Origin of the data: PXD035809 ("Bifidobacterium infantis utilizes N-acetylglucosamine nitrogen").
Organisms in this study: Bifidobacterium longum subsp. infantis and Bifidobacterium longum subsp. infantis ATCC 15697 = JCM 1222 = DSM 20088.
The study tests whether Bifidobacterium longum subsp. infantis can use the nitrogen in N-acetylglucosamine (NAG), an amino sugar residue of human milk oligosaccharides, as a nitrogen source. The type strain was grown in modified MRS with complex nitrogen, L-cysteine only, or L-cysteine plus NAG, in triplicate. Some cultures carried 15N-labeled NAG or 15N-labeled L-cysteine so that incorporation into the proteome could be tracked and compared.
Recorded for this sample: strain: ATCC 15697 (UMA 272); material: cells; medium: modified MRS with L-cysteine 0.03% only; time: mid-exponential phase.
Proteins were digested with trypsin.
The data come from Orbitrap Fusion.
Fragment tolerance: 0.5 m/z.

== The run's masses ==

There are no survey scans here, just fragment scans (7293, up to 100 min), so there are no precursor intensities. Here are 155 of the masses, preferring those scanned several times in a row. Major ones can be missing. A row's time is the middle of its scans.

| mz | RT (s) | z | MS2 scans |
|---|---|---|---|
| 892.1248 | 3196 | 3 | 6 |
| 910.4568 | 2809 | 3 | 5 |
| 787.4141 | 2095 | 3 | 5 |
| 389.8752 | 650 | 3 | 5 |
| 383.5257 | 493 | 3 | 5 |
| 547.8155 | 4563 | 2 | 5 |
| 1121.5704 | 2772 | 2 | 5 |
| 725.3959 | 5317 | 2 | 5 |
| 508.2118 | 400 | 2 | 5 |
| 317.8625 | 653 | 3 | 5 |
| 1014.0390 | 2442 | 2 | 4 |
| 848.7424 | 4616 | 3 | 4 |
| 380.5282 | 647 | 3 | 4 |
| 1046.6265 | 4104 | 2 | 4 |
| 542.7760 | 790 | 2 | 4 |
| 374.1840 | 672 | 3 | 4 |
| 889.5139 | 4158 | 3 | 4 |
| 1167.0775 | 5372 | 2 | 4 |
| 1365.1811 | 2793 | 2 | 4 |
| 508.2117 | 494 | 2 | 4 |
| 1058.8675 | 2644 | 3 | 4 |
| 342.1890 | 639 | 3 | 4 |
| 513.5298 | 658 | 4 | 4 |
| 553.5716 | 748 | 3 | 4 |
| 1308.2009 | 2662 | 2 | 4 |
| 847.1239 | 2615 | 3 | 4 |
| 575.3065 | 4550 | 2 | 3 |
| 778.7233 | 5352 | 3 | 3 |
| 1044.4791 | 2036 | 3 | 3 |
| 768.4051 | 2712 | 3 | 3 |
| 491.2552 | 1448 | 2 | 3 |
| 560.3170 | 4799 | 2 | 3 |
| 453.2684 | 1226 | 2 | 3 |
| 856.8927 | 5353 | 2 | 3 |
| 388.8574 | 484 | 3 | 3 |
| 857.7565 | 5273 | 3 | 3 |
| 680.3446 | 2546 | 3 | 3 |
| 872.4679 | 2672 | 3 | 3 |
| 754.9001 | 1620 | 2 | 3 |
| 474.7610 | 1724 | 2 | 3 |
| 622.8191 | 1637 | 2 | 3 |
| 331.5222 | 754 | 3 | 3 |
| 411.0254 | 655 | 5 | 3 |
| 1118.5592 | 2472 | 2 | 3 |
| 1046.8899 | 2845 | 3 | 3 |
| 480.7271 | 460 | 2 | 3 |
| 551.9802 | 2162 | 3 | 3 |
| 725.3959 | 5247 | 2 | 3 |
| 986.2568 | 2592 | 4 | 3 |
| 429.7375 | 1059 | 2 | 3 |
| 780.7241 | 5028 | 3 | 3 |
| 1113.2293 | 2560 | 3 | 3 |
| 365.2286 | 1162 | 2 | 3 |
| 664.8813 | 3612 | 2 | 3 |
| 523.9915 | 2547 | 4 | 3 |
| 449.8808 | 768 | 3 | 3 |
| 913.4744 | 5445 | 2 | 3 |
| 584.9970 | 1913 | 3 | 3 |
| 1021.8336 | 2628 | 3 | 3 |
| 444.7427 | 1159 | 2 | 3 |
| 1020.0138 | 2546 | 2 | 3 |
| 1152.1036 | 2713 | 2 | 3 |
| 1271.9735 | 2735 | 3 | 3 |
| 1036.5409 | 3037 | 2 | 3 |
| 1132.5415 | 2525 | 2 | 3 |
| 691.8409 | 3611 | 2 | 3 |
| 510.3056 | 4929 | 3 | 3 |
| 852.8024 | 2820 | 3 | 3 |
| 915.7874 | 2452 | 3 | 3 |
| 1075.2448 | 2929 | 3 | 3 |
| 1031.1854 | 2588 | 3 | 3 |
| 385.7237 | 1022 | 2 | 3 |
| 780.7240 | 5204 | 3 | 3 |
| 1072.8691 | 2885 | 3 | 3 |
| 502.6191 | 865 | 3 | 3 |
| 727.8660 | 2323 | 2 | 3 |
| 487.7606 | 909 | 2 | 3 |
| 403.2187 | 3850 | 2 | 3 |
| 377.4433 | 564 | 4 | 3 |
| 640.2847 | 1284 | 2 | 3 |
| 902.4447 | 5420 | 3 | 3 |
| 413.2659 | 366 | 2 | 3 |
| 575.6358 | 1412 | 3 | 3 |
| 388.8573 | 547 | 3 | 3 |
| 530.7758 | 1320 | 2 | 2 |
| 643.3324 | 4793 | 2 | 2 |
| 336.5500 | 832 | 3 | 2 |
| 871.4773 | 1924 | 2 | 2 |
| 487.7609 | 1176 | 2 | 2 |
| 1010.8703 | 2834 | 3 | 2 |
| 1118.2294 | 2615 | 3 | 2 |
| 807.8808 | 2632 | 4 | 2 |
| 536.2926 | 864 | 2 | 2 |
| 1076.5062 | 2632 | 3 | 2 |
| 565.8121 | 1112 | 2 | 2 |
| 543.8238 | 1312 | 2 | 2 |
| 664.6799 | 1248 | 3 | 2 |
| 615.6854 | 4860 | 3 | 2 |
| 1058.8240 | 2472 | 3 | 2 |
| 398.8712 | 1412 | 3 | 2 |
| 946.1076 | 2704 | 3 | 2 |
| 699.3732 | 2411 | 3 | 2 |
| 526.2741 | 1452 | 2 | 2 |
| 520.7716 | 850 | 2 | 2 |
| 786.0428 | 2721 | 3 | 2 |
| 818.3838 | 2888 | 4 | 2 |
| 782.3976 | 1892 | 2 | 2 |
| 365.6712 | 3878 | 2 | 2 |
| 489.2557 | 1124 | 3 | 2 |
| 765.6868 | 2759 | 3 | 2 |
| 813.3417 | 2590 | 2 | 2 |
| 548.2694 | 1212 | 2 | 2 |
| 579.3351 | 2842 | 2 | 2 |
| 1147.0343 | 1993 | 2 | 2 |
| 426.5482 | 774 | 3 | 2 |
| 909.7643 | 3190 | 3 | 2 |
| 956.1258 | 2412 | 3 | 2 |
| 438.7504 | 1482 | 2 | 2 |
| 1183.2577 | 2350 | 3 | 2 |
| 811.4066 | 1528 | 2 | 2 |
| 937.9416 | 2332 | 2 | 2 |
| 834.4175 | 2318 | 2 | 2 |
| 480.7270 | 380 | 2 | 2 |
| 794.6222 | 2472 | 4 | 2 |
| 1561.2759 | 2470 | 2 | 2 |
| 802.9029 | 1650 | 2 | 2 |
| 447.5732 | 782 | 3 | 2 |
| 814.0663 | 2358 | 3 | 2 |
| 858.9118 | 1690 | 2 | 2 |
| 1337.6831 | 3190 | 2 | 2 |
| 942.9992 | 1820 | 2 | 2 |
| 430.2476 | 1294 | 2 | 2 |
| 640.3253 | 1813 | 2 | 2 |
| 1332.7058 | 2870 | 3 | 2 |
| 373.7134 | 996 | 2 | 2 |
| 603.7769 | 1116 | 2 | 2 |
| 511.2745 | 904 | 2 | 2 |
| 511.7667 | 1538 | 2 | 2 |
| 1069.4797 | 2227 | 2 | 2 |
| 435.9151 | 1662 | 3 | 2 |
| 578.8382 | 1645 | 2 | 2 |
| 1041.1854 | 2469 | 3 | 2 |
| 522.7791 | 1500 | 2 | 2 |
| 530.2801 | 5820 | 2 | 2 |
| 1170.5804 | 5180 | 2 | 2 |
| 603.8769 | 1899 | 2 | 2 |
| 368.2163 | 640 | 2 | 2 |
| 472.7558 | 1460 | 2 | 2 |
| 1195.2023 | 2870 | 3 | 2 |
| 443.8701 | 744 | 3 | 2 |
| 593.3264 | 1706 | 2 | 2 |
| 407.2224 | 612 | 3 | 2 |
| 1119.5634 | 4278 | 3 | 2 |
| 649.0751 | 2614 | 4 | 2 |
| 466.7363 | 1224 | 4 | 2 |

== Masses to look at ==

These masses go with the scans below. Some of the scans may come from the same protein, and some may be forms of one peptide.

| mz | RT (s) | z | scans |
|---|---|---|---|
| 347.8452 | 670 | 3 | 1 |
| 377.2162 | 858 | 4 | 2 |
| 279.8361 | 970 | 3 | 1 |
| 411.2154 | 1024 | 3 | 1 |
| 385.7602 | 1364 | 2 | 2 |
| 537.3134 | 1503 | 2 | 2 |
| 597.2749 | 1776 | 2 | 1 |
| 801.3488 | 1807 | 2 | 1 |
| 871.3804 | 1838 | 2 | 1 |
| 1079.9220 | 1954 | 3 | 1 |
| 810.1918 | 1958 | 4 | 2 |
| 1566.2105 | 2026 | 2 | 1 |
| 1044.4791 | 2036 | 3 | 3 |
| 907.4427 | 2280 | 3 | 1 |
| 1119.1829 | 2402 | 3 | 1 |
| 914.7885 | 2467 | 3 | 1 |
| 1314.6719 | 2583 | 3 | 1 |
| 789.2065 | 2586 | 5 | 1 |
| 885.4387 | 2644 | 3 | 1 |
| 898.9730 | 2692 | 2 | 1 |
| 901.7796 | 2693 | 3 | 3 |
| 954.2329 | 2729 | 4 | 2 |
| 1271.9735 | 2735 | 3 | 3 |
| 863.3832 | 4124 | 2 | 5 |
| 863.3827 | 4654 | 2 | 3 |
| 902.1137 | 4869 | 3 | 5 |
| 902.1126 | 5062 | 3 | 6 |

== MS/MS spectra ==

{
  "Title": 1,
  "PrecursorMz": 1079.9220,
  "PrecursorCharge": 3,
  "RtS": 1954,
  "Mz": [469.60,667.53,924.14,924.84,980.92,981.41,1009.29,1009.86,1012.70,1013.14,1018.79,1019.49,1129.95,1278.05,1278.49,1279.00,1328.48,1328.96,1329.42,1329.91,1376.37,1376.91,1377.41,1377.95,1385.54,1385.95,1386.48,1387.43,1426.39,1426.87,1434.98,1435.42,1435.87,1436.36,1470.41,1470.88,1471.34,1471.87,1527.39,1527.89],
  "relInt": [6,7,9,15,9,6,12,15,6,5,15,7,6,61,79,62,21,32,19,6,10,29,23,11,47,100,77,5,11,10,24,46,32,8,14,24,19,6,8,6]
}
Proposed peptide: GQLAVNTPVEIVGIRPTQTTTVTSIETFHK (probable, 90%)
Protein: Elongation factor Tu (tuf, B7GU46)
Explained peaks:
924.14 y16++ or y25+++
980.92 y17++ or y27+++
1009.29 y18++
1129.95 b22-H2O++
1278.05 y23++
1279.00 b13+
1328.48 y24++
1376.37 y25-H2O++
1385.54 y25++
1434.98 y26++
1470.41 y27++

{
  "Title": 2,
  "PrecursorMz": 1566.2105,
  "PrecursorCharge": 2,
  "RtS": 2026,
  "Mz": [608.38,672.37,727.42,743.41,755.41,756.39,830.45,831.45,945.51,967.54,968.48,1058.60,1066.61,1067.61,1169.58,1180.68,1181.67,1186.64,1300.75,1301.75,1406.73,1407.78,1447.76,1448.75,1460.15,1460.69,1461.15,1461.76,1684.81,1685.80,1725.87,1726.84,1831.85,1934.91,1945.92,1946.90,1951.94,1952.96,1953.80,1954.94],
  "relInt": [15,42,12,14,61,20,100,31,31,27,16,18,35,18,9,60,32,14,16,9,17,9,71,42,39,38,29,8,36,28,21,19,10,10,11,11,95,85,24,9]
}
Proposed peptide: VLHEEFPDVNPEYDFNQIDSAPEEAAR (secure, 99%)
Protein: Elongation factor Tu (tuf, B7GU46)
Explained peaks:
608.38 b5+
672.37 y6+
727.42 a6+
743.41 y7+
755.41 b6+
756.39 b6+ M+1
830.45 y8+
831.45 y8+ M+1
945.51 y9+
967.54 b8+
968.48 b8+ M+1
1058.60 y10+
1066.61 b9+
1067.61 b9+ M+1
1169.58 y11-NH3+
1180.68 b10+
1181.67 b10+ M+1
1186.64 y11+
1300.75 y12+
1301.75 y12+ M+1
1406.73 b12+
1407.78 b12+ M+1
1447.76 y13+
1448.75 y13+ M+1
1460.15 y25++
1684.81 b14+
1685.80 b14+ M+1
1725.87 y15+
1726.84 y15+ M+1
1831.85 b15+
1934.91 y17-NH3+
1945.92 b16+
1946.90 b16+ M+1
1951.94 y17+
1952.96 y17+ M+1

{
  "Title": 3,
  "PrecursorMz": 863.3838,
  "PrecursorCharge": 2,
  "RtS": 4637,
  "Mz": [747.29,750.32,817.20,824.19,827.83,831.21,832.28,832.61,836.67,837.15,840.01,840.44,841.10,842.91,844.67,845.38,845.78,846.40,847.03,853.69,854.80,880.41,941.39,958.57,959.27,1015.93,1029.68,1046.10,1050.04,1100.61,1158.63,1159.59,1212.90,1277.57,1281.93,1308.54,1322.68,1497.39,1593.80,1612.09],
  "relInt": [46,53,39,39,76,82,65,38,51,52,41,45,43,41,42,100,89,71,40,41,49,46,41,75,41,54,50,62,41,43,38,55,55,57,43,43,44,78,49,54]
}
Proposed peptide: TMDAC[+45.9877]EAGDNTGLLLR (probable, 90%)
Protein: Elongation factor Tu (tuf, B7GU46)
Explained peaks:
747.29 y14++
750.32 b7-H2O+
854.80 prec-H2O++
958.57 y9+
1029.68 y10+
1158.63 y11+

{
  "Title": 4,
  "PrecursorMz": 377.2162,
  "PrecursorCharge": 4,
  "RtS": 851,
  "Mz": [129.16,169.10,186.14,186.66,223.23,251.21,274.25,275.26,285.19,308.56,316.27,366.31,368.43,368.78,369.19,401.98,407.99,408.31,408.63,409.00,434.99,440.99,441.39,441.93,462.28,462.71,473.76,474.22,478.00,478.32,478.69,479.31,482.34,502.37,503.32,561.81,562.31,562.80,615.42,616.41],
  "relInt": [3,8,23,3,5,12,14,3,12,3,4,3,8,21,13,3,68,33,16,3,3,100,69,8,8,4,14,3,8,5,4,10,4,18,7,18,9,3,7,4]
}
Proposed peptide: GQVVAKPGSVTPHTK (secure, 99%)
Protein: Elongation factor Tu (tuf, B7GU46)
Explained peaks:
129.16 y1-H2O+
169.10 b2-NH3+
186.14 b2+
285.19 b3+
366.31 b4-H2O+
369.19 b8++
407.99 y12+++
440.99 y13+++
462.28 y9++ or b10++
482.34 y4+
562.31 y11++

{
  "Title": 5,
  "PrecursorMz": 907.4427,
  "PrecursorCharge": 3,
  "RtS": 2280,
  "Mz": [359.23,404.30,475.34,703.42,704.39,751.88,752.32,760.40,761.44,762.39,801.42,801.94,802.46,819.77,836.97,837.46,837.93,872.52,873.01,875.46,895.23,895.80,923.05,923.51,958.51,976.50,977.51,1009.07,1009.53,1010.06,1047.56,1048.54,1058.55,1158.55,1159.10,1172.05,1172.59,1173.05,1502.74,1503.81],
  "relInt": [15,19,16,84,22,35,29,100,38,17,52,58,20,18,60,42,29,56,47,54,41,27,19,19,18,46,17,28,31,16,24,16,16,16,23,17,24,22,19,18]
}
Proposed peptide: NM(ox)ITGAAQMDGAILVVAATDGPMAQTR isolated at M+1 (favoured, 75%) / N(deam)M(ox)ITGAAQMDGAILVVAATDGPMAQTR (outside chance, 15%)
Protein: Elongation factor Tu (tuf, B7GU46)
Explained peaks (top candidate):
404.30 y3+
475.34 y4+
703.42 y6+
704.39 y6+ M+1
751.88 b15++
760.40 y7+
761.44 y7+ M+1
801.42 b16++
836.97 b17++
872.52 b18++
875.46 y8+
923.05 b19++
958.51 y9-H2O+
976.50 y9+
977.51 y9+ M+1
1009.07 b21++
1047.56 y10+
1048.54 y10+ M+1
1058.55 y21++
1158.55 b24++
1173.05 y24++
1502.74 b15+
1503.81 b15+ M+1

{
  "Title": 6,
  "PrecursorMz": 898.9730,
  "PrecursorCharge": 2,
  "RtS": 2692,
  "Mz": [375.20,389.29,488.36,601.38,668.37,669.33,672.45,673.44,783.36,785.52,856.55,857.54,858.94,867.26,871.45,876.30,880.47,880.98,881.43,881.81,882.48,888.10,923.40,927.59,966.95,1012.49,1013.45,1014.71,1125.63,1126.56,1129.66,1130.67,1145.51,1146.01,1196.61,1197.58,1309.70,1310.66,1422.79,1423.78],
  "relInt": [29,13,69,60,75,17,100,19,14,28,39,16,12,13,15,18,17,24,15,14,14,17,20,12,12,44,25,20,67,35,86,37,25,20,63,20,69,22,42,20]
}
Proposed peptide: (pyro)-QTIDNIDSAAIALLAER (secure, 99%)
Protein: Chorismate mutase (Blon_0273, B7GTV8)
Explained peaks:
375.20 y3+
488.36 y4+
601.38 y5+
668.37 b6+
669.33 b6+ M+1
672.45 y6+
673.44 y6+ M+1
783.36 b7+
785.52 y7+
856.55 y8+
857.54 y8+ M+1
923.40 b9-H2O+
927.59 y9+
1012.49 b10+
1013.45 b10+ M+1
1014.71 y10+
1125.63 b11+
1126.56 b11+ M+1
1129.66 y11+
1130.67 y11+ M+1
1196.61 b12+
1197.58 b12+ M+1
1309.70 b13+
1310.66 b13+ M+1
1422.79 b14+
1423.78 b14+ M+1

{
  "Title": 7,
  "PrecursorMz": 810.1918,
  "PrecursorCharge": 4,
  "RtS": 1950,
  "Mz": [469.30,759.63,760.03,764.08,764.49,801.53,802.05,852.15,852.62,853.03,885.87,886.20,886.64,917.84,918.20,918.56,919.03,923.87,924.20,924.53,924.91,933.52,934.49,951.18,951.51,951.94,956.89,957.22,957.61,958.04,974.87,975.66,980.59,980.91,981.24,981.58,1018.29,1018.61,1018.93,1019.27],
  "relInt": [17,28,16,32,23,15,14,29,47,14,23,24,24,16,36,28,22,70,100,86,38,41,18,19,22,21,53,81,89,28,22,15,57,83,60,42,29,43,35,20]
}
Proposed peptide: GQLAVNTPVEIVGIRPTQTTTVTSIETFHK (uncertain, 60%)
Protein: Elongation factor Tu (tuf, B7GU46), if the peptide is right
Explained peaks:
469.30 b5+
764.49 b8-NH3+
886.20 y24+++
924.20 y16++
957.22 y26+++
980.59 y17++
1018.61 y28+++

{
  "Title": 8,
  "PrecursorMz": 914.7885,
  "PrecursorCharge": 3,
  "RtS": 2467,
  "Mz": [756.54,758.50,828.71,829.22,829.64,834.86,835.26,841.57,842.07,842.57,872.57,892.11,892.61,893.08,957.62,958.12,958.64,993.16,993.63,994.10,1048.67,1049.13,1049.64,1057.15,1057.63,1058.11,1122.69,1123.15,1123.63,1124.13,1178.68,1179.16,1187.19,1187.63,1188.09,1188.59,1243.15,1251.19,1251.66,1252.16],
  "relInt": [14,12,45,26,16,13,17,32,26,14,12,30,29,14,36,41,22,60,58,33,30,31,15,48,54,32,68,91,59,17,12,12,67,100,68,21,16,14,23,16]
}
Proposed peptide: AGLQEMQAMTGIETHDIAQLADALSK (probable, 90%)
Protein: Xaa-Pro aminopeptidase (Blon_0888, B7GQA8)
Explained peaks:
756.54 y14++
758.50 b7+
829.22 b8+
841.57 y16++
892.11 y17++
957.62 y18++
993.16 y19++
1057.15 y20++
1122.69 y21++
1187.19 y22++
1251.19 y23++

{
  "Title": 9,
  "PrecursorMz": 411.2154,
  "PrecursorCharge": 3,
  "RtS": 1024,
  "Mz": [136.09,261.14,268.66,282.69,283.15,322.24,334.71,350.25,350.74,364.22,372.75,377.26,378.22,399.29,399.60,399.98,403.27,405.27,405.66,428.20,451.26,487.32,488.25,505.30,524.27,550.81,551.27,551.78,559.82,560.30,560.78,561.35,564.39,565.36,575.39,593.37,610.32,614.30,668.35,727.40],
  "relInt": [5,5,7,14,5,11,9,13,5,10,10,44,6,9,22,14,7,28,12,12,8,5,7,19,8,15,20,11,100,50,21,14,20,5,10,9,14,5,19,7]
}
Proposed peptide: IAHIEYQTEK (secure, 99%)
Protein: Elongation factor Tu (tuf, B7GU46)
Explained peaks:
136.09 immonium Y
282.69 b5++
322.24 b3+
334.71 y5++
364.22 b6++
377.26 y3+
378.22 y3+ M+1
399.60 y6++
405.27 prec-H2O+++
428.20 b7++
487.32 y4-H2O+
488.25 y4-NH3+
505.30 y4+
524.27 y8++
550.81 y9-H2O++
559.82 y9++
564.39 b5+
565.36 b5+ M+1
668.35 y5+
727.40 b6+

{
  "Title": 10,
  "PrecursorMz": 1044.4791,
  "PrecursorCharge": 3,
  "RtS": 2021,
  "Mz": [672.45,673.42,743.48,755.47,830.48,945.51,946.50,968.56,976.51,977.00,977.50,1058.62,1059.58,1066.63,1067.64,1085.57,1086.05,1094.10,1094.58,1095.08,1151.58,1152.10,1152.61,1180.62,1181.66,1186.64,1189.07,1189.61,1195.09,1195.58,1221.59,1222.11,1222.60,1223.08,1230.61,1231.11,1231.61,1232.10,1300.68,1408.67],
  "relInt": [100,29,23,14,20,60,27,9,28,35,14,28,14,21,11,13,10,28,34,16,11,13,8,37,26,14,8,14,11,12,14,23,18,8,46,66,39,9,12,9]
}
Same neutral mass as scan 2, at another charge and at about the same time. Shared peaks include scan 2's b10+, y6+, y7+, y8+, y9+, y10+, y11+ and y12+.
Proposed peptide: VLHEEFPDVNPEYDFNQIDSAPEEAAR (probable, 90%)
Protein: Elongation factor Tu (tuf, B7GU46)
Explained peaks:
672.45 y6+
673.42 y6+ M+1
743.48 y7+
755.47 b6+
830.48 y8+
945.51 y9+
946.50 y9+ M+1
976.51 y17++
1058.62 y10+
1059.58 y10+ M+1
1066.63 b9+
1067.64 b9+ M+1
1094.10 b18++
1151.58 b19++
1180.62 b10+
1181.66 b10+ M+1
1186.64 y11+
1189.07 y21++
1195.09 b20++
1221.59 b21-H2O++
1230.61 b21++
1300.68 y12+

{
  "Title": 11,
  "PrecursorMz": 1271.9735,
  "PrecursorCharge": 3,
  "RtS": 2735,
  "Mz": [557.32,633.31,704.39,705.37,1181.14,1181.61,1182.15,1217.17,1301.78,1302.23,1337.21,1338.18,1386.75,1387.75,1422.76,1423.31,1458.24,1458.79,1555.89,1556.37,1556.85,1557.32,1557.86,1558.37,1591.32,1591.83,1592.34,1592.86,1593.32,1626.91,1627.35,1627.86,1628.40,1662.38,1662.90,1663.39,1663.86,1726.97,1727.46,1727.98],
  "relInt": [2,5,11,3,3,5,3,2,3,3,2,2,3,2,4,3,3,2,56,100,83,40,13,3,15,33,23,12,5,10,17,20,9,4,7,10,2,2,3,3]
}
Proposed peptide: FDVEAAAPVAAVAAVAGAAAPAEEEKDEFDVILSAVGDK (probable, 90%)
Protein: Large ribosomal subunit protein bL12 (rplL, B7GNG8)
Explained peaks:
633.31 b6+
704.39 b7+
705.37 b7+ M+1
1181.14 y23++
1301.78 y26++
1337.21 y27++
1386.75 y28++
1555.89 y32++
1591.32 y33++
1626.91 y34++
1662.38 y35++
1663.39 b34++
1726.97 y36++

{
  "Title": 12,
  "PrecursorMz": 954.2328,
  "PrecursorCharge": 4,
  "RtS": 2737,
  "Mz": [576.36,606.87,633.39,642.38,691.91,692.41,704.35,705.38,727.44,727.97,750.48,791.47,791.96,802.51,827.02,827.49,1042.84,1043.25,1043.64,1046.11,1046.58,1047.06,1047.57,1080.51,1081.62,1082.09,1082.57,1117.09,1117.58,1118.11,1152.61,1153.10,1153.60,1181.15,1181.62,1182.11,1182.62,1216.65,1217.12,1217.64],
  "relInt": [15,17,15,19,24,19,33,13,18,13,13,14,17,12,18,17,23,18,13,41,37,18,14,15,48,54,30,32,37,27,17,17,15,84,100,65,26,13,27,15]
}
The same neutral mass as scan 11, in a different charge state and at about the same time. Recurring here: that scan's b6+, b7+ and y23++.
Proposed peptide: FDVEAAAPVAAVAAVAGAAAPAEEEKDEFDVILSAVGDK (probable, 90%)
Protein: Large ribosomal subunit protein bL12 (rplL, B7GNG8)
Explained peaks:
576.36 y6+
633.39 b6+
704.35 b7+
705.38 b7+ M+1
802.51 y8+
827.02 b19++
1046.11 y19++
1081.62 y20++
1117.09 y21++
1152.61 y22++
1181.15 y23++
1216.65 y24++

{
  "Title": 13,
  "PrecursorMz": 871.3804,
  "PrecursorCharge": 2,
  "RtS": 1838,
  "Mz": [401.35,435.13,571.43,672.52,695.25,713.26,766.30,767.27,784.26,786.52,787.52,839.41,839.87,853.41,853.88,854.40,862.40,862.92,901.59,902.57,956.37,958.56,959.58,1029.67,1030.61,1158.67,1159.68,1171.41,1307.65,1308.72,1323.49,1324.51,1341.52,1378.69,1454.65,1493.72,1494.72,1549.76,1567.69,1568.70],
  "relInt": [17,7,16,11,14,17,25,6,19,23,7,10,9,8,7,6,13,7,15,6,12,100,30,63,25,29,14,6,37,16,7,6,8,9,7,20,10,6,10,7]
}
Relative to scan 3, the neutral mass is about 15.99 Da heavier. The peaks in common include that scan's y9+, y10+ and y11+.
Proposed peptide: TM[+15.9949]DAC[+45.9877]EAGDNTGLLLR (probable, 90%)
Protein: Elongation factor Tu (tuf, B7GU46)
Explained peaks:
401.35 y3+
435.13 b4+
571.43 y5+
672.52 y6+
695.25 b6-H2O+
713.26 b6+
766.30 b7-H2O+
784.26 b7+
786.52 y7+
787.52 y7+ M+1
862.40 prec-H2O++
901.59 y8+
902.57 y8+ M+1
956.37 b9+
958.56 y9+
959.58 y9+ M+1
1029.67 y10+
1030.61 y10+ M+1
1158.67 y11+
1159.68 y11+ M+1
1171.41 b11+
1307.65 y12+
1308.72 y12+ M+1
1323.49 b13-H2O+
1341.52 b13+
1378.69 y13+
1454.65 b14+
1493.72 y14+
1494.72 y14+ M+1
1549.76 b15-H2O+
1567.69 b15+
1568.70 b15+ M+1

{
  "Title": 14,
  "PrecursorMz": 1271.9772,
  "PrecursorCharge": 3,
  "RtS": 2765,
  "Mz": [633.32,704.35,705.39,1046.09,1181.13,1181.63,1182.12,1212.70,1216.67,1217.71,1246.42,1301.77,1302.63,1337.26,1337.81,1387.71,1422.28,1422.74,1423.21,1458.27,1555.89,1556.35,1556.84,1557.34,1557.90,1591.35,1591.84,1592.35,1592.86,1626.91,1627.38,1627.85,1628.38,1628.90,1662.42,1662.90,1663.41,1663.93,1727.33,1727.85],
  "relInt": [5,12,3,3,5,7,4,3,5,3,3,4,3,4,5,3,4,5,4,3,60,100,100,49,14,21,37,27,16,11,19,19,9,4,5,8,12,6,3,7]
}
The same neutral mass as scan 12, at another charge and at about the same time. The peaks in common include that scan's b6+, b7+, y19++, y23++ and y24++.
Proposed peptide: FDVEAAAPVAAVAAVAGAAAPAEEEKDEFDVILSAVGDK (probable, 90%)
Protein: Large ribosomal subunit protein bL12 (rplL, B7GNG8)
Explained peaks:
633.32 b6+
704.35 b7+
705.39 b7+ M+1
1046.09 y19++
1181.13 y23++
1212.70 b13+
1216.67 y24++
1301.77 y26++
1337.26 y27++
1422.28 y29++
1555.89 y32++
1591.35 y33++
1626.91 y34++
1662.42 y35++
1663.41 b34++

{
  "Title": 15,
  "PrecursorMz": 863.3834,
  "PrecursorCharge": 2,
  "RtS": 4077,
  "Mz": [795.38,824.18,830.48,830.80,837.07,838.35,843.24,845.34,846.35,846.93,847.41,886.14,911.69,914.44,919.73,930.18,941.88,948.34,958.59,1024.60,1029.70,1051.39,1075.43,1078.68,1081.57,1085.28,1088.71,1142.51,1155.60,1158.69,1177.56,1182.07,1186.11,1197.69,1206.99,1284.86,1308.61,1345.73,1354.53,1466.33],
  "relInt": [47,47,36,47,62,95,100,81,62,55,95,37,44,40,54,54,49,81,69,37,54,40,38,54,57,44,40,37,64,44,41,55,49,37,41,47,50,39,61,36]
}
The same precursor as scan 3, but 9 min earlier. Shared peaks include that scan's y9+, y10+ and y11+.
Proposed peptide: TMDAC[+45.9877]EAGDNTGLLLR (probable, 90%)
Protein: Elongation factor Tu (tuf, B7GU46)
Explained peaks:
958.59 y9+
1029.70 y10+
1155.60 b11+
1158.69 y11+

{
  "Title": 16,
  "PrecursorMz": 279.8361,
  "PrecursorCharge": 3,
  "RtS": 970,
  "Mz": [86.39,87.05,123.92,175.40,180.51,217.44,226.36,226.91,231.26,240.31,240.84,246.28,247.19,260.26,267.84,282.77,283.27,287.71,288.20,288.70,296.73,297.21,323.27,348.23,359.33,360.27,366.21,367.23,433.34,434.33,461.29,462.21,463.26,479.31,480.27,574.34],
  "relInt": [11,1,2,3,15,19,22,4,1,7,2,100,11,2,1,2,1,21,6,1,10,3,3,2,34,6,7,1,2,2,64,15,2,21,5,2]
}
Proposed peptide: EHVLLAR (probable, 95%)
Protein: Elongation factor Tu (tuf, B7GU46)
Explained peaks:
180.51 y3++
240.31 b4++
246.28 y2+
287.71 b5-H2O++
296.73 b5++
323.27 b6-H2O++
348.23 b3-H2O+
359.33 y3+
360.27 y3+ M+1
366.21 b3+
367.23 b3+ M+1
461.29 b4-H2O+
462.21 b4-H2O+ M+1
479.31 b4+
480.27 b4+ M+1

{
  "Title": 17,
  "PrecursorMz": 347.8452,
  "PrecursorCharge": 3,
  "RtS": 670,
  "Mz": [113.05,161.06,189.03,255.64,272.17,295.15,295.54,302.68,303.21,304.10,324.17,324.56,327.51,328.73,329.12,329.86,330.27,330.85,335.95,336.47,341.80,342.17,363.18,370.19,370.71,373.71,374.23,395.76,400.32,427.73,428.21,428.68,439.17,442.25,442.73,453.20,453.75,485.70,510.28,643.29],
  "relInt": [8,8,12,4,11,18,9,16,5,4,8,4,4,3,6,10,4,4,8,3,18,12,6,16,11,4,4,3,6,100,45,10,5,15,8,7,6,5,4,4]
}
Proposed peptide: ASHVHFTSR (secure, 99%)
Protein: Biotin transporter (Blon_0134, B7GT40)
Explained peaks:
189.03 b4-H2O++
255.64 y4++
295.54 y7+++
324.17 y5++ or y8+++
341.80 prec-H2O+++
363.18 y3+
373.71 y6++
442.25 y7++
485.70 y8++
510.28 y4+

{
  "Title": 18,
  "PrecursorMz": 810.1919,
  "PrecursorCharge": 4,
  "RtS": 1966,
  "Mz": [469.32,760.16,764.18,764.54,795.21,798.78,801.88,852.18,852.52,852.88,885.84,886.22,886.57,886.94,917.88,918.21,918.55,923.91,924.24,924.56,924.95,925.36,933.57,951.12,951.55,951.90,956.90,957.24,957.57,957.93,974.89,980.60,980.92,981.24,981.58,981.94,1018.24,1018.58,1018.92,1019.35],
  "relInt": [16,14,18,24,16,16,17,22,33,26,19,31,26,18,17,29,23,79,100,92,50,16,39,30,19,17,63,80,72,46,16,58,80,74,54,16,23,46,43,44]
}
Proposed peptide: GQLAVNTPVEIVGIRPTQTTTVTSIETFHK (uncertain, 60%)
Protein: Elongation factor Tu (tuf, B7GU46), if the peptide is right
Explained peaks:
469.32 b5+
852.52 y23+++ or a9+
924.24 y16++
957.24 y26+++
980.60 y17++
1018.58 y28+++

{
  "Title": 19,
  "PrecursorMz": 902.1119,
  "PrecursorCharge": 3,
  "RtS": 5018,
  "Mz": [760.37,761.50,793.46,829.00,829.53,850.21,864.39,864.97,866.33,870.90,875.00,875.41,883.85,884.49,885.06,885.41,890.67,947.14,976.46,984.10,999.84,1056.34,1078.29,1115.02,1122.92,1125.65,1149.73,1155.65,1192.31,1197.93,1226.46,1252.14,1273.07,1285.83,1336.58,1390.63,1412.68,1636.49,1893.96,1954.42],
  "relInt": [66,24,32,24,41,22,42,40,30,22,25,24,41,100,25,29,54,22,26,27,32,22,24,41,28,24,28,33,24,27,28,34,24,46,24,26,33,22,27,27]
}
Proposed peptide: NMITGAAQMDGAILVVAATDGPMAQTR isolated at M+1 (uncertain, 60%)
Protein: Elongation factor Tu (tuf, B7GU46), if the peptide is right
Explained peaks:
760.37 y7+
761.50 y7+ M+1
793.46 b16++
829.00 b17++
864.39 b18++
875.41 y8+
976.46 y9+
1115.02 b23++
1122.92 y23++

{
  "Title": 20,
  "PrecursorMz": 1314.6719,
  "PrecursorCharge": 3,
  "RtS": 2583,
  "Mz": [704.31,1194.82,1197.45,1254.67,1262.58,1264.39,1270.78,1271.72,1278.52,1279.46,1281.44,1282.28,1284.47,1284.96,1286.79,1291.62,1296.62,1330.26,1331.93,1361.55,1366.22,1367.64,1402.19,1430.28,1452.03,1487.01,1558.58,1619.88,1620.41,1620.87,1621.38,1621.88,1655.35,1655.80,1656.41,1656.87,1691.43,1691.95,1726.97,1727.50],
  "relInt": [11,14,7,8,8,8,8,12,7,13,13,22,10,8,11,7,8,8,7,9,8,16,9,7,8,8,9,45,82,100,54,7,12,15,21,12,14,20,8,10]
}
Proposed peptide: FDVEAAAPVAAVAAVAGAAAPAEEEKDEFDVILSAVGDKK (uncertain, 60%)
Protein: Large ribosomal subunit protein bL12 (rplL, B7GNG8), if the peptide is right
Explained peaks:
704.31 y7+ or b7+
1271.72 y25-H2O++
1291.62 y12+
1330.26 y26++
1619.88 y33++ or b33++
1655.80 y34++

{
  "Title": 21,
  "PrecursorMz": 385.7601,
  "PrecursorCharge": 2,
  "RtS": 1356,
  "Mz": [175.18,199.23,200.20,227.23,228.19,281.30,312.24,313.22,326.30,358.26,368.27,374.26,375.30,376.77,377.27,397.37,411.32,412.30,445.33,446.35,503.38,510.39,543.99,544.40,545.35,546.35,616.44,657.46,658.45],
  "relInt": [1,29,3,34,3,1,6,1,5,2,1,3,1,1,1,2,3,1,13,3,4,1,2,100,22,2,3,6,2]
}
Proposed peptide: ILVALNK (secure, 99%)
Protein: Elongation factor Tu (tuf, B7GU46)
Explained peaks:
199.23 a2+
227.23 b2+
326.30 b3+
374.26 y3+
397.37 b4+
445.33 y4+
446.35 y4+ M+1
510.39 b5+
544.40 y5+
545.35 y5+ M+1
657.46 y6+
658.45 y6+ M+1

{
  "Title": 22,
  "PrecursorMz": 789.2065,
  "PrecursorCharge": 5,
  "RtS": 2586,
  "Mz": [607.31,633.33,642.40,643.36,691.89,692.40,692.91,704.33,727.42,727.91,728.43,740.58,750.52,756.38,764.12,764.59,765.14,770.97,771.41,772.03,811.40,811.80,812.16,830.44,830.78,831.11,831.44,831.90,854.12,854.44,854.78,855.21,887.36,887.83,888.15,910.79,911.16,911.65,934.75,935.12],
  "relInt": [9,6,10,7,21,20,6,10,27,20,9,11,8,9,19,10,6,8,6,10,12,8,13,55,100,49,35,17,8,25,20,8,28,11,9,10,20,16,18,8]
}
Proposed peptide: FDVEAAAPVAAVAAVAGAAAPAEEEKDEFDVILSAVGDKK (probable, 90%)
Protein: Large ribosomal subunit protein bL12 (rplL, B7GNG8)
Explained peaks:
633.33 b6+
704.33 y7+ or b7+
830.78 y24+++
911.16 b21++ or y27+++

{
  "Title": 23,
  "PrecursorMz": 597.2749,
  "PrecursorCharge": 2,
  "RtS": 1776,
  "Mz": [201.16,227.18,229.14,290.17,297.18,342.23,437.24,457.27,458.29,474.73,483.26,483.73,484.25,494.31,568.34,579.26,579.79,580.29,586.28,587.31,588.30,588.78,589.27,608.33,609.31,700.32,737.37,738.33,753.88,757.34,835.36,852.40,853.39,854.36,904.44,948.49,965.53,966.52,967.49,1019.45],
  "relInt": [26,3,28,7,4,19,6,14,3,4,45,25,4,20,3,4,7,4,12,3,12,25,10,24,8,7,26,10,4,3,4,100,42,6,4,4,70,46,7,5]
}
Proposed peptide: DLLDENGFDR (secure, 99%)
Protein: Elongation factor Tu (tuf, B7GU46)
Explained peaks:
201.16 a2+
229.14 b2+
290.17 y2+
342.23 b3+
437.24 y3+
457.27 b4+
458.29 b4+ M+1
483.26 y8++
494.31 y4+
568.34 b5-H2O+
586.28 b5+
587.31 b5+ M+1
588.30 prec-H2O++
608.33 y5+
609.31 y5+ M+1
700.32 b6+
737.37 y6+
738.33 y6+ M+1
757.34 b7+
835.36 y7-NH3+
852.40 y7+
853.39 y7+ M+1
904.44 b8+
948.49 y8-NH3+
965.53 y8+
966.52 y8+ M+1
1019.45 b9+

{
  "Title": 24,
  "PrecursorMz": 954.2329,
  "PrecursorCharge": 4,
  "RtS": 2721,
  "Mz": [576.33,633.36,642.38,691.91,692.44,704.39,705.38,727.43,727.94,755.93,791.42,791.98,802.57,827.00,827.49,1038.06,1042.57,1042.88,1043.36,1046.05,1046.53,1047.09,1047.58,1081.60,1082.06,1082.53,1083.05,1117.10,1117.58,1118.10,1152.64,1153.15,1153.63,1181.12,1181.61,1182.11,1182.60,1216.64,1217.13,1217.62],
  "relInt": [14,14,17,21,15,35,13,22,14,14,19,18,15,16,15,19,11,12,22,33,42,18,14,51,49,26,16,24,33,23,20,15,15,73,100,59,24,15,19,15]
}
Same precursor as scan 12 and at about the same time. Recurring here: scan 12's y6+, y8+, y19++, y20++, y21++, y22++, y23++ and y24++.
Proposed peptide: FDVEAAAPVAAVAAVAGAAAPAEEEKDEFDVILSAVGDK (probable, 90%)
Protein: Large ribosomal subunit protein bL12 (rplL, B7GNG8)
Explained peaks:
576.33 y6+
633.36 b6+
704.39 b7+
705.38 b7+ M+1
802.57 y8+
827.00 b19++
1042.57 b11+
1046.05 y19++
1081.60 y20++
1117.10 y21++
1152.64 y22++
1181.12 y23++
1216.64 y24++

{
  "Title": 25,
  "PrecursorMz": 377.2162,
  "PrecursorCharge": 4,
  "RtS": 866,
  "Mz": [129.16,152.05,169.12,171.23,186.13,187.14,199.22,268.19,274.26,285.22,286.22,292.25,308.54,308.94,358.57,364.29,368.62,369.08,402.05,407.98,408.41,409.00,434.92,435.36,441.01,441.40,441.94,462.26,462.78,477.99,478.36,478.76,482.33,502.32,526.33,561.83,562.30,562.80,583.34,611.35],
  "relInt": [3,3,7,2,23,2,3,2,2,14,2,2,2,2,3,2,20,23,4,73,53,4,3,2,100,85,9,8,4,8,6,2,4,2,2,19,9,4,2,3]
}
The same precursor as scan 4 and at about the same time. Recurring here: scan 4's b2+, b3+, y4+, y11++, y12+++ and y13+++.
Proposed peptide: GQVVAKPGSVTPHTK (secure, 99%)
Protein: Elongation factor Tu (tuf, B7GU46)
Explained peaks:
129.16 y1-H2O+
169.12 b2-NH3+
186.13 b2+
285.22 b3+
369.08 b8++ or y11-H2O+++
407.98 y12+++
441.01 y13+++
477.99 y14-H2O+++ or y14-NH3+++
482.33 y4+
562.30 y11++
611.35 y12++

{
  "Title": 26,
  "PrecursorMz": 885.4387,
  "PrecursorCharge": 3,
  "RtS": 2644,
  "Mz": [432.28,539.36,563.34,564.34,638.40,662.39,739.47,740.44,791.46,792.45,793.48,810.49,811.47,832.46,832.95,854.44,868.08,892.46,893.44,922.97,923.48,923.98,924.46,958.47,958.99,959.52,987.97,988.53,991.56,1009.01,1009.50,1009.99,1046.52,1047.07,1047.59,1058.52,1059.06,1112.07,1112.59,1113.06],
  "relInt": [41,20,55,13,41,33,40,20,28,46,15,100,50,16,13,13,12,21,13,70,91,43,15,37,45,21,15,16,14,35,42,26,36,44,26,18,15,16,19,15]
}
Proposed peptide: AEPVAAVTAPAEQIEDAVTEVMEQR (probable, 90%)
Protein: Membrane-associated protein (BLONGUMMC1_00290, A0A564RW15)
Explained peaks:
432.28 y3+
539.36 b6+
563.34 y4+
564.34 y4+ M+1
638.40 b7+
662.39 y5+
739.47 b8+ or b15++
791.46 y6+
792.45 b9-H2O+
793.48 b9-H2O+ M+1
810.49 b9+
811.47 b9+ M+1
832.46 b17++
892.46 y7+
893.44 y7+ M+1
922.97 y16++
958.47 y17++
991.56 y8+
1009.01 y18++
1046.52 b21++
1058.52 y19++
1112.07 b22++

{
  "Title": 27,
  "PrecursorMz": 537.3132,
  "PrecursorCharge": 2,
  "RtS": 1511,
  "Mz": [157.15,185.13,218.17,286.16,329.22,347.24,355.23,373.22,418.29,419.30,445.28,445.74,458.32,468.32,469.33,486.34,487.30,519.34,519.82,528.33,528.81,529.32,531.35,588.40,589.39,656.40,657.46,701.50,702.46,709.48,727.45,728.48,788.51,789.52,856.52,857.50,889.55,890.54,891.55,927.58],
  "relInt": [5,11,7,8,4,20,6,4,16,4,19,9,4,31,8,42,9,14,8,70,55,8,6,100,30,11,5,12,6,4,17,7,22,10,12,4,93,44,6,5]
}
Proposed peptide: AITSLGLAEAK (secure, 99%)
Protein: Large ribosomal subunit protein bL12 (rplL, B7GNG8)
Explained peaks:
157.15 a2+
185.13 b2+
218.17 y2+
286.16 b3+
329.22 y3-H2O+
347.24 y3+
355.23 b4-H2O+
373.22 b4+
418.29 y4+
419.30 y4+ M+1
445.28 y9++
458.32 a5+
468.32 b5-H2O+
486.34 b5+
487.30 b5+ M+1
528.33 prec-H2O++
531.35 y5+
588.40 y6+
589.39 y6+ M+1
656.40 b7+
657.46 b7+ M+1
701.50 y7+
702.46 y7+ M+1
709.48 b8-H2O+
727.45 b8+
728.48 b8+ M+1
788.51 y8+
789.52 y8+ M+1
856.52 b9+
857.50 b9+ M+1
889.55 y9+
890.54 y9+ M+1
927.58 b10+

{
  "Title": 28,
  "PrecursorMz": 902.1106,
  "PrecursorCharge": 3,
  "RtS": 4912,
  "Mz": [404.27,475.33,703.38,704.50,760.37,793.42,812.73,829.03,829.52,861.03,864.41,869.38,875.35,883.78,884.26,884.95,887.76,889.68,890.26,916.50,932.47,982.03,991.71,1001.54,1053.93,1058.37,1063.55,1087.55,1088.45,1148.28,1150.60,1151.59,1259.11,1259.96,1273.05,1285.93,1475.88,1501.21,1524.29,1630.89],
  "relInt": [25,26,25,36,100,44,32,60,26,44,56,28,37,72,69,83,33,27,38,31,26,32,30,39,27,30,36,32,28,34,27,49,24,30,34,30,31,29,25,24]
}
Proposed peptide: no peptide assigned

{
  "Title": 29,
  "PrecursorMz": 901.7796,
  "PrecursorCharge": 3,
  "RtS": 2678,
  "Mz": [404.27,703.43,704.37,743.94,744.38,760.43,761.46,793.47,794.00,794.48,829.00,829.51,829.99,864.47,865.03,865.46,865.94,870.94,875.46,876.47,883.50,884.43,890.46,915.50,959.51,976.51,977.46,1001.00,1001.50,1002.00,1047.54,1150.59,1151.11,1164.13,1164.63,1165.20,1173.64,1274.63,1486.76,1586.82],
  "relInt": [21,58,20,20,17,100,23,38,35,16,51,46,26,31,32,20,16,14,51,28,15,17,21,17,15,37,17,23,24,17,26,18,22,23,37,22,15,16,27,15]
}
Proposed peptide: NMITGAAQMDGAILVVAATDGPMAQTR (probable, 90%)
Protein: Elongation factor Tu (tuf, B7GU46)
Explained peaks:
404.27 y3+
703.43 y6+
704.37 y6+ M+1
743.94 b15++
760.43 y7+
761.46 y7+ M+1
793.47 b16++
829.00 b17++
864.47 b18++
875.46 y8+
876.47 y8+ M+1
890.46 a9+
976.51 y9+
977.46 y9+ M+1
1001.00 b21++
1047.54 y10+
1150.59 b24++
1164.13 y24-H2O++
1274.63 b13+
1486.76 b15+

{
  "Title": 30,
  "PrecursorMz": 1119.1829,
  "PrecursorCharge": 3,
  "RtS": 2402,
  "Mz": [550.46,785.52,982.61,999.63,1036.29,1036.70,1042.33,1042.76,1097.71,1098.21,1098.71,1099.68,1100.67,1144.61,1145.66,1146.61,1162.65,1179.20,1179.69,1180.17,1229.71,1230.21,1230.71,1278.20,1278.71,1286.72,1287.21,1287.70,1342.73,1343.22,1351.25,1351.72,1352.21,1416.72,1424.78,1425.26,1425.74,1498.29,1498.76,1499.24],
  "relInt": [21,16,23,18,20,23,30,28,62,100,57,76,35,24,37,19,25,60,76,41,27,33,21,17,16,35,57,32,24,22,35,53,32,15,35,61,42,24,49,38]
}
Proposed peptide: TMQFFENTYPADADGVLDQLPAFDEEVHR (probable, 90%)
Protein: Nitroreductase (Blon_2447, B7GPA6)
Explained peaks:
550.46 y9++
1097.71 y20++
1099.68 y9+
1100.67 y9+ M+1
1144.61 b9-H2O+
1162.65 b9+
1179.20 y21++
1229.71 y22++
1286.72 y23++ or b23++
1351.25 y24++
1424.78 y25++
1498.29 y26++

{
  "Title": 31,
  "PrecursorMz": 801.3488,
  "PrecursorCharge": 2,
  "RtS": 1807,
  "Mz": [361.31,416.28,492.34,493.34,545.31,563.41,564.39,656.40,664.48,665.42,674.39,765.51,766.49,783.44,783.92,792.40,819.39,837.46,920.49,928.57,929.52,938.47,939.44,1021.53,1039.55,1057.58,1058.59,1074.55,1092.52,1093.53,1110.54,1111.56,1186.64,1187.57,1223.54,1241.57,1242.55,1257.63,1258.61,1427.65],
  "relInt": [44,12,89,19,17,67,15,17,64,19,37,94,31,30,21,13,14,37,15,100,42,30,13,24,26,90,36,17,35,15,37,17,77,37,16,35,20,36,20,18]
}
Proposed peptide: ADSAAEEYTTAMWR (secure, 99%)
Protein: Serine--tRNA ligase (serS, B7GN83)
Explained peaks:
361.31 y2+
416.28 b5+
492.34 y3+
493.34 y3+ M+1
545.31 b6+
563.41 y4+
564.39 y4+ M+1
656.40 b7-H2O+
664.48 y5+
665.42 y5+ M+1
674.39 b7+
765.51 y6+
766.49 y6+ M+1
792.40 prec-H2O++
819.39 b8-H2O+
837.46 b8+
920.49 b9-H2O+
928.57 y7+
929.52 y7+ M+1
938.47 b9+
939.44 b9+ M+1
1021.53 b10-H2O+
1039.55 b10+
1057.58 y8+
1058.59 y8+ M+1
1092.52 b11-H2O+
1093.53 b11-H2O+ M+1
1110.54 b11+
1111.56 b11+ M+1
1186.64 y9+
1187.57 y9+ M+1
1223.54 b12-H2O+
1241.57 b12+
1242.55 b12+ M+1
1257.63 y10+
1258.61 y10+ M+1
1427.65 b13+

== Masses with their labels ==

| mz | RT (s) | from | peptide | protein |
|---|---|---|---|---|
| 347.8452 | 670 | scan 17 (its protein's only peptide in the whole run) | ASHVHFTSR | Biotin transporter (B7GT40) (rests on one peptide) |
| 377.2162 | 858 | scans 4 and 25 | GQVVAKPGSVTPHTK | tuf |
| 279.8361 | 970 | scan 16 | EHVLLAR | tuf |
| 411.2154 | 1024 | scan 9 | IAHIEYQTEK | tuf |
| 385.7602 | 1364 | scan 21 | ILVALNK | tuf |
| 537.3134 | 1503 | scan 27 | AITSLGLAEAK | rplL |
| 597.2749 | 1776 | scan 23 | DLLDENGFDR | tuf |
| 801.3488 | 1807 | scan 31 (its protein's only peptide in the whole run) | ADSAAEEYTTAMWR | serS (rests on one peptide) |
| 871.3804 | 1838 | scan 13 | TM[+15.9949]DAC[+45.9877]EAGDNTGLLLR | tuf |
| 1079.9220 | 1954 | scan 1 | GQLAVNTPVEIVGIRPTQTTTVTSIETFHK | tuf |
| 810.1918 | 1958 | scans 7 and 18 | GQLAVNTPVEIVGIRPTQTTTVTSIETFHK (uncertain) | tuf, if the peptide is right |
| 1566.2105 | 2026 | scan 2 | VLHEEFPDVNPEYDFNQIDSAPEEAAR | tuf |
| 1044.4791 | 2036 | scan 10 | VLHEEFPDVNPEYDFNQIDSAPEEAAR | tuf |
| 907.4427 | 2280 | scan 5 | NM(ox)ITGAAQMDGAILVVAATDGPMAQTR isolated at M+1 (modification uncertain) | tuf |
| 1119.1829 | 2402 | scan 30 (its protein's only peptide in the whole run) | TMQFFENTYPADADGVLDQLPAFDEEVHR | Nitroreductase (B7GPA6) (rests on one peptide) |
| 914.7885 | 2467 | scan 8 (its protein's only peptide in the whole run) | AGLQEMQAMTGIETHDIAQLADALSK | Xaa-Pro aminopeptidase (B7GQA8) (rests on one peptide) |
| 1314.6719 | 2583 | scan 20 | FDVEAAAPVAAVAAVAGAAAPAEEEKDEFDVILSAVGDKK (uncertain) | rplL, if the peptide is right |
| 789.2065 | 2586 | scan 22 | FDVEAAAPVAAVAAVAGAAAPAEEEKDEFDVILSAVGDKK | rplL |
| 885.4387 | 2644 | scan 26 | AEPVAAVTAPAEQIEDAVTEVMEQR | Membrane-associated protein (A0A564RW15) |
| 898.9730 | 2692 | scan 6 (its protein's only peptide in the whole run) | (pyro)-QTIDNIDSAAIALLAER | Chorismate mutase (B7GTV8) (rests on one peptide) |
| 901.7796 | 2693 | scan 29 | NMITGAAQMDGAILVVAATDGPMAQTR | tuf |
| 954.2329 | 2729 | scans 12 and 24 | FDVEAAAPVAAVAAVAGAAAPAEEEKDEFDVILSAVGDK | rplL |
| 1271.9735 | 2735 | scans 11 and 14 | FDVEAAAPVAAVAAVAGAAAPAEEEKDEFDVILSAVGDK | rplL |
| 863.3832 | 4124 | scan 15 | TMDAC[+45.9877]EAGDNTGLLLR | tuf |
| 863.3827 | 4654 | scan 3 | TMDAC[+45.9877]EAGDNTGLLLR | tuf |
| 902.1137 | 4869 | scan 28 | no label | - |
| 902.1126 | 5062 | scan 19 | NMITGAAQMDGAILVVAATDGPMAQTR isolated at M+1 (uncertain) | tuf, if the peptide is right |

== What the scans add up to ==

- Scans 1, 2, 3, 4, 5, 9, 10, 13, 15, 16, 21, 23, 25 and 29: 9 peptides of Elongation factor Tu (tuf, B7GU46). These scans cover residues 35-61, 67-76, 93-126, 133-139, 158-167, 240-285 and 295-309 of its 399 residues. Scans 7, 18 and 19 may belong here too.
- Scans 11, 12, 14, 22, 24 and 27: 3 peptides of Large ribosomal subunit protein bL12 (rplL, B7GNG8). These scans cover residues 32-71 and 80-90 of its 126 residues. Scan 20 may belong here too.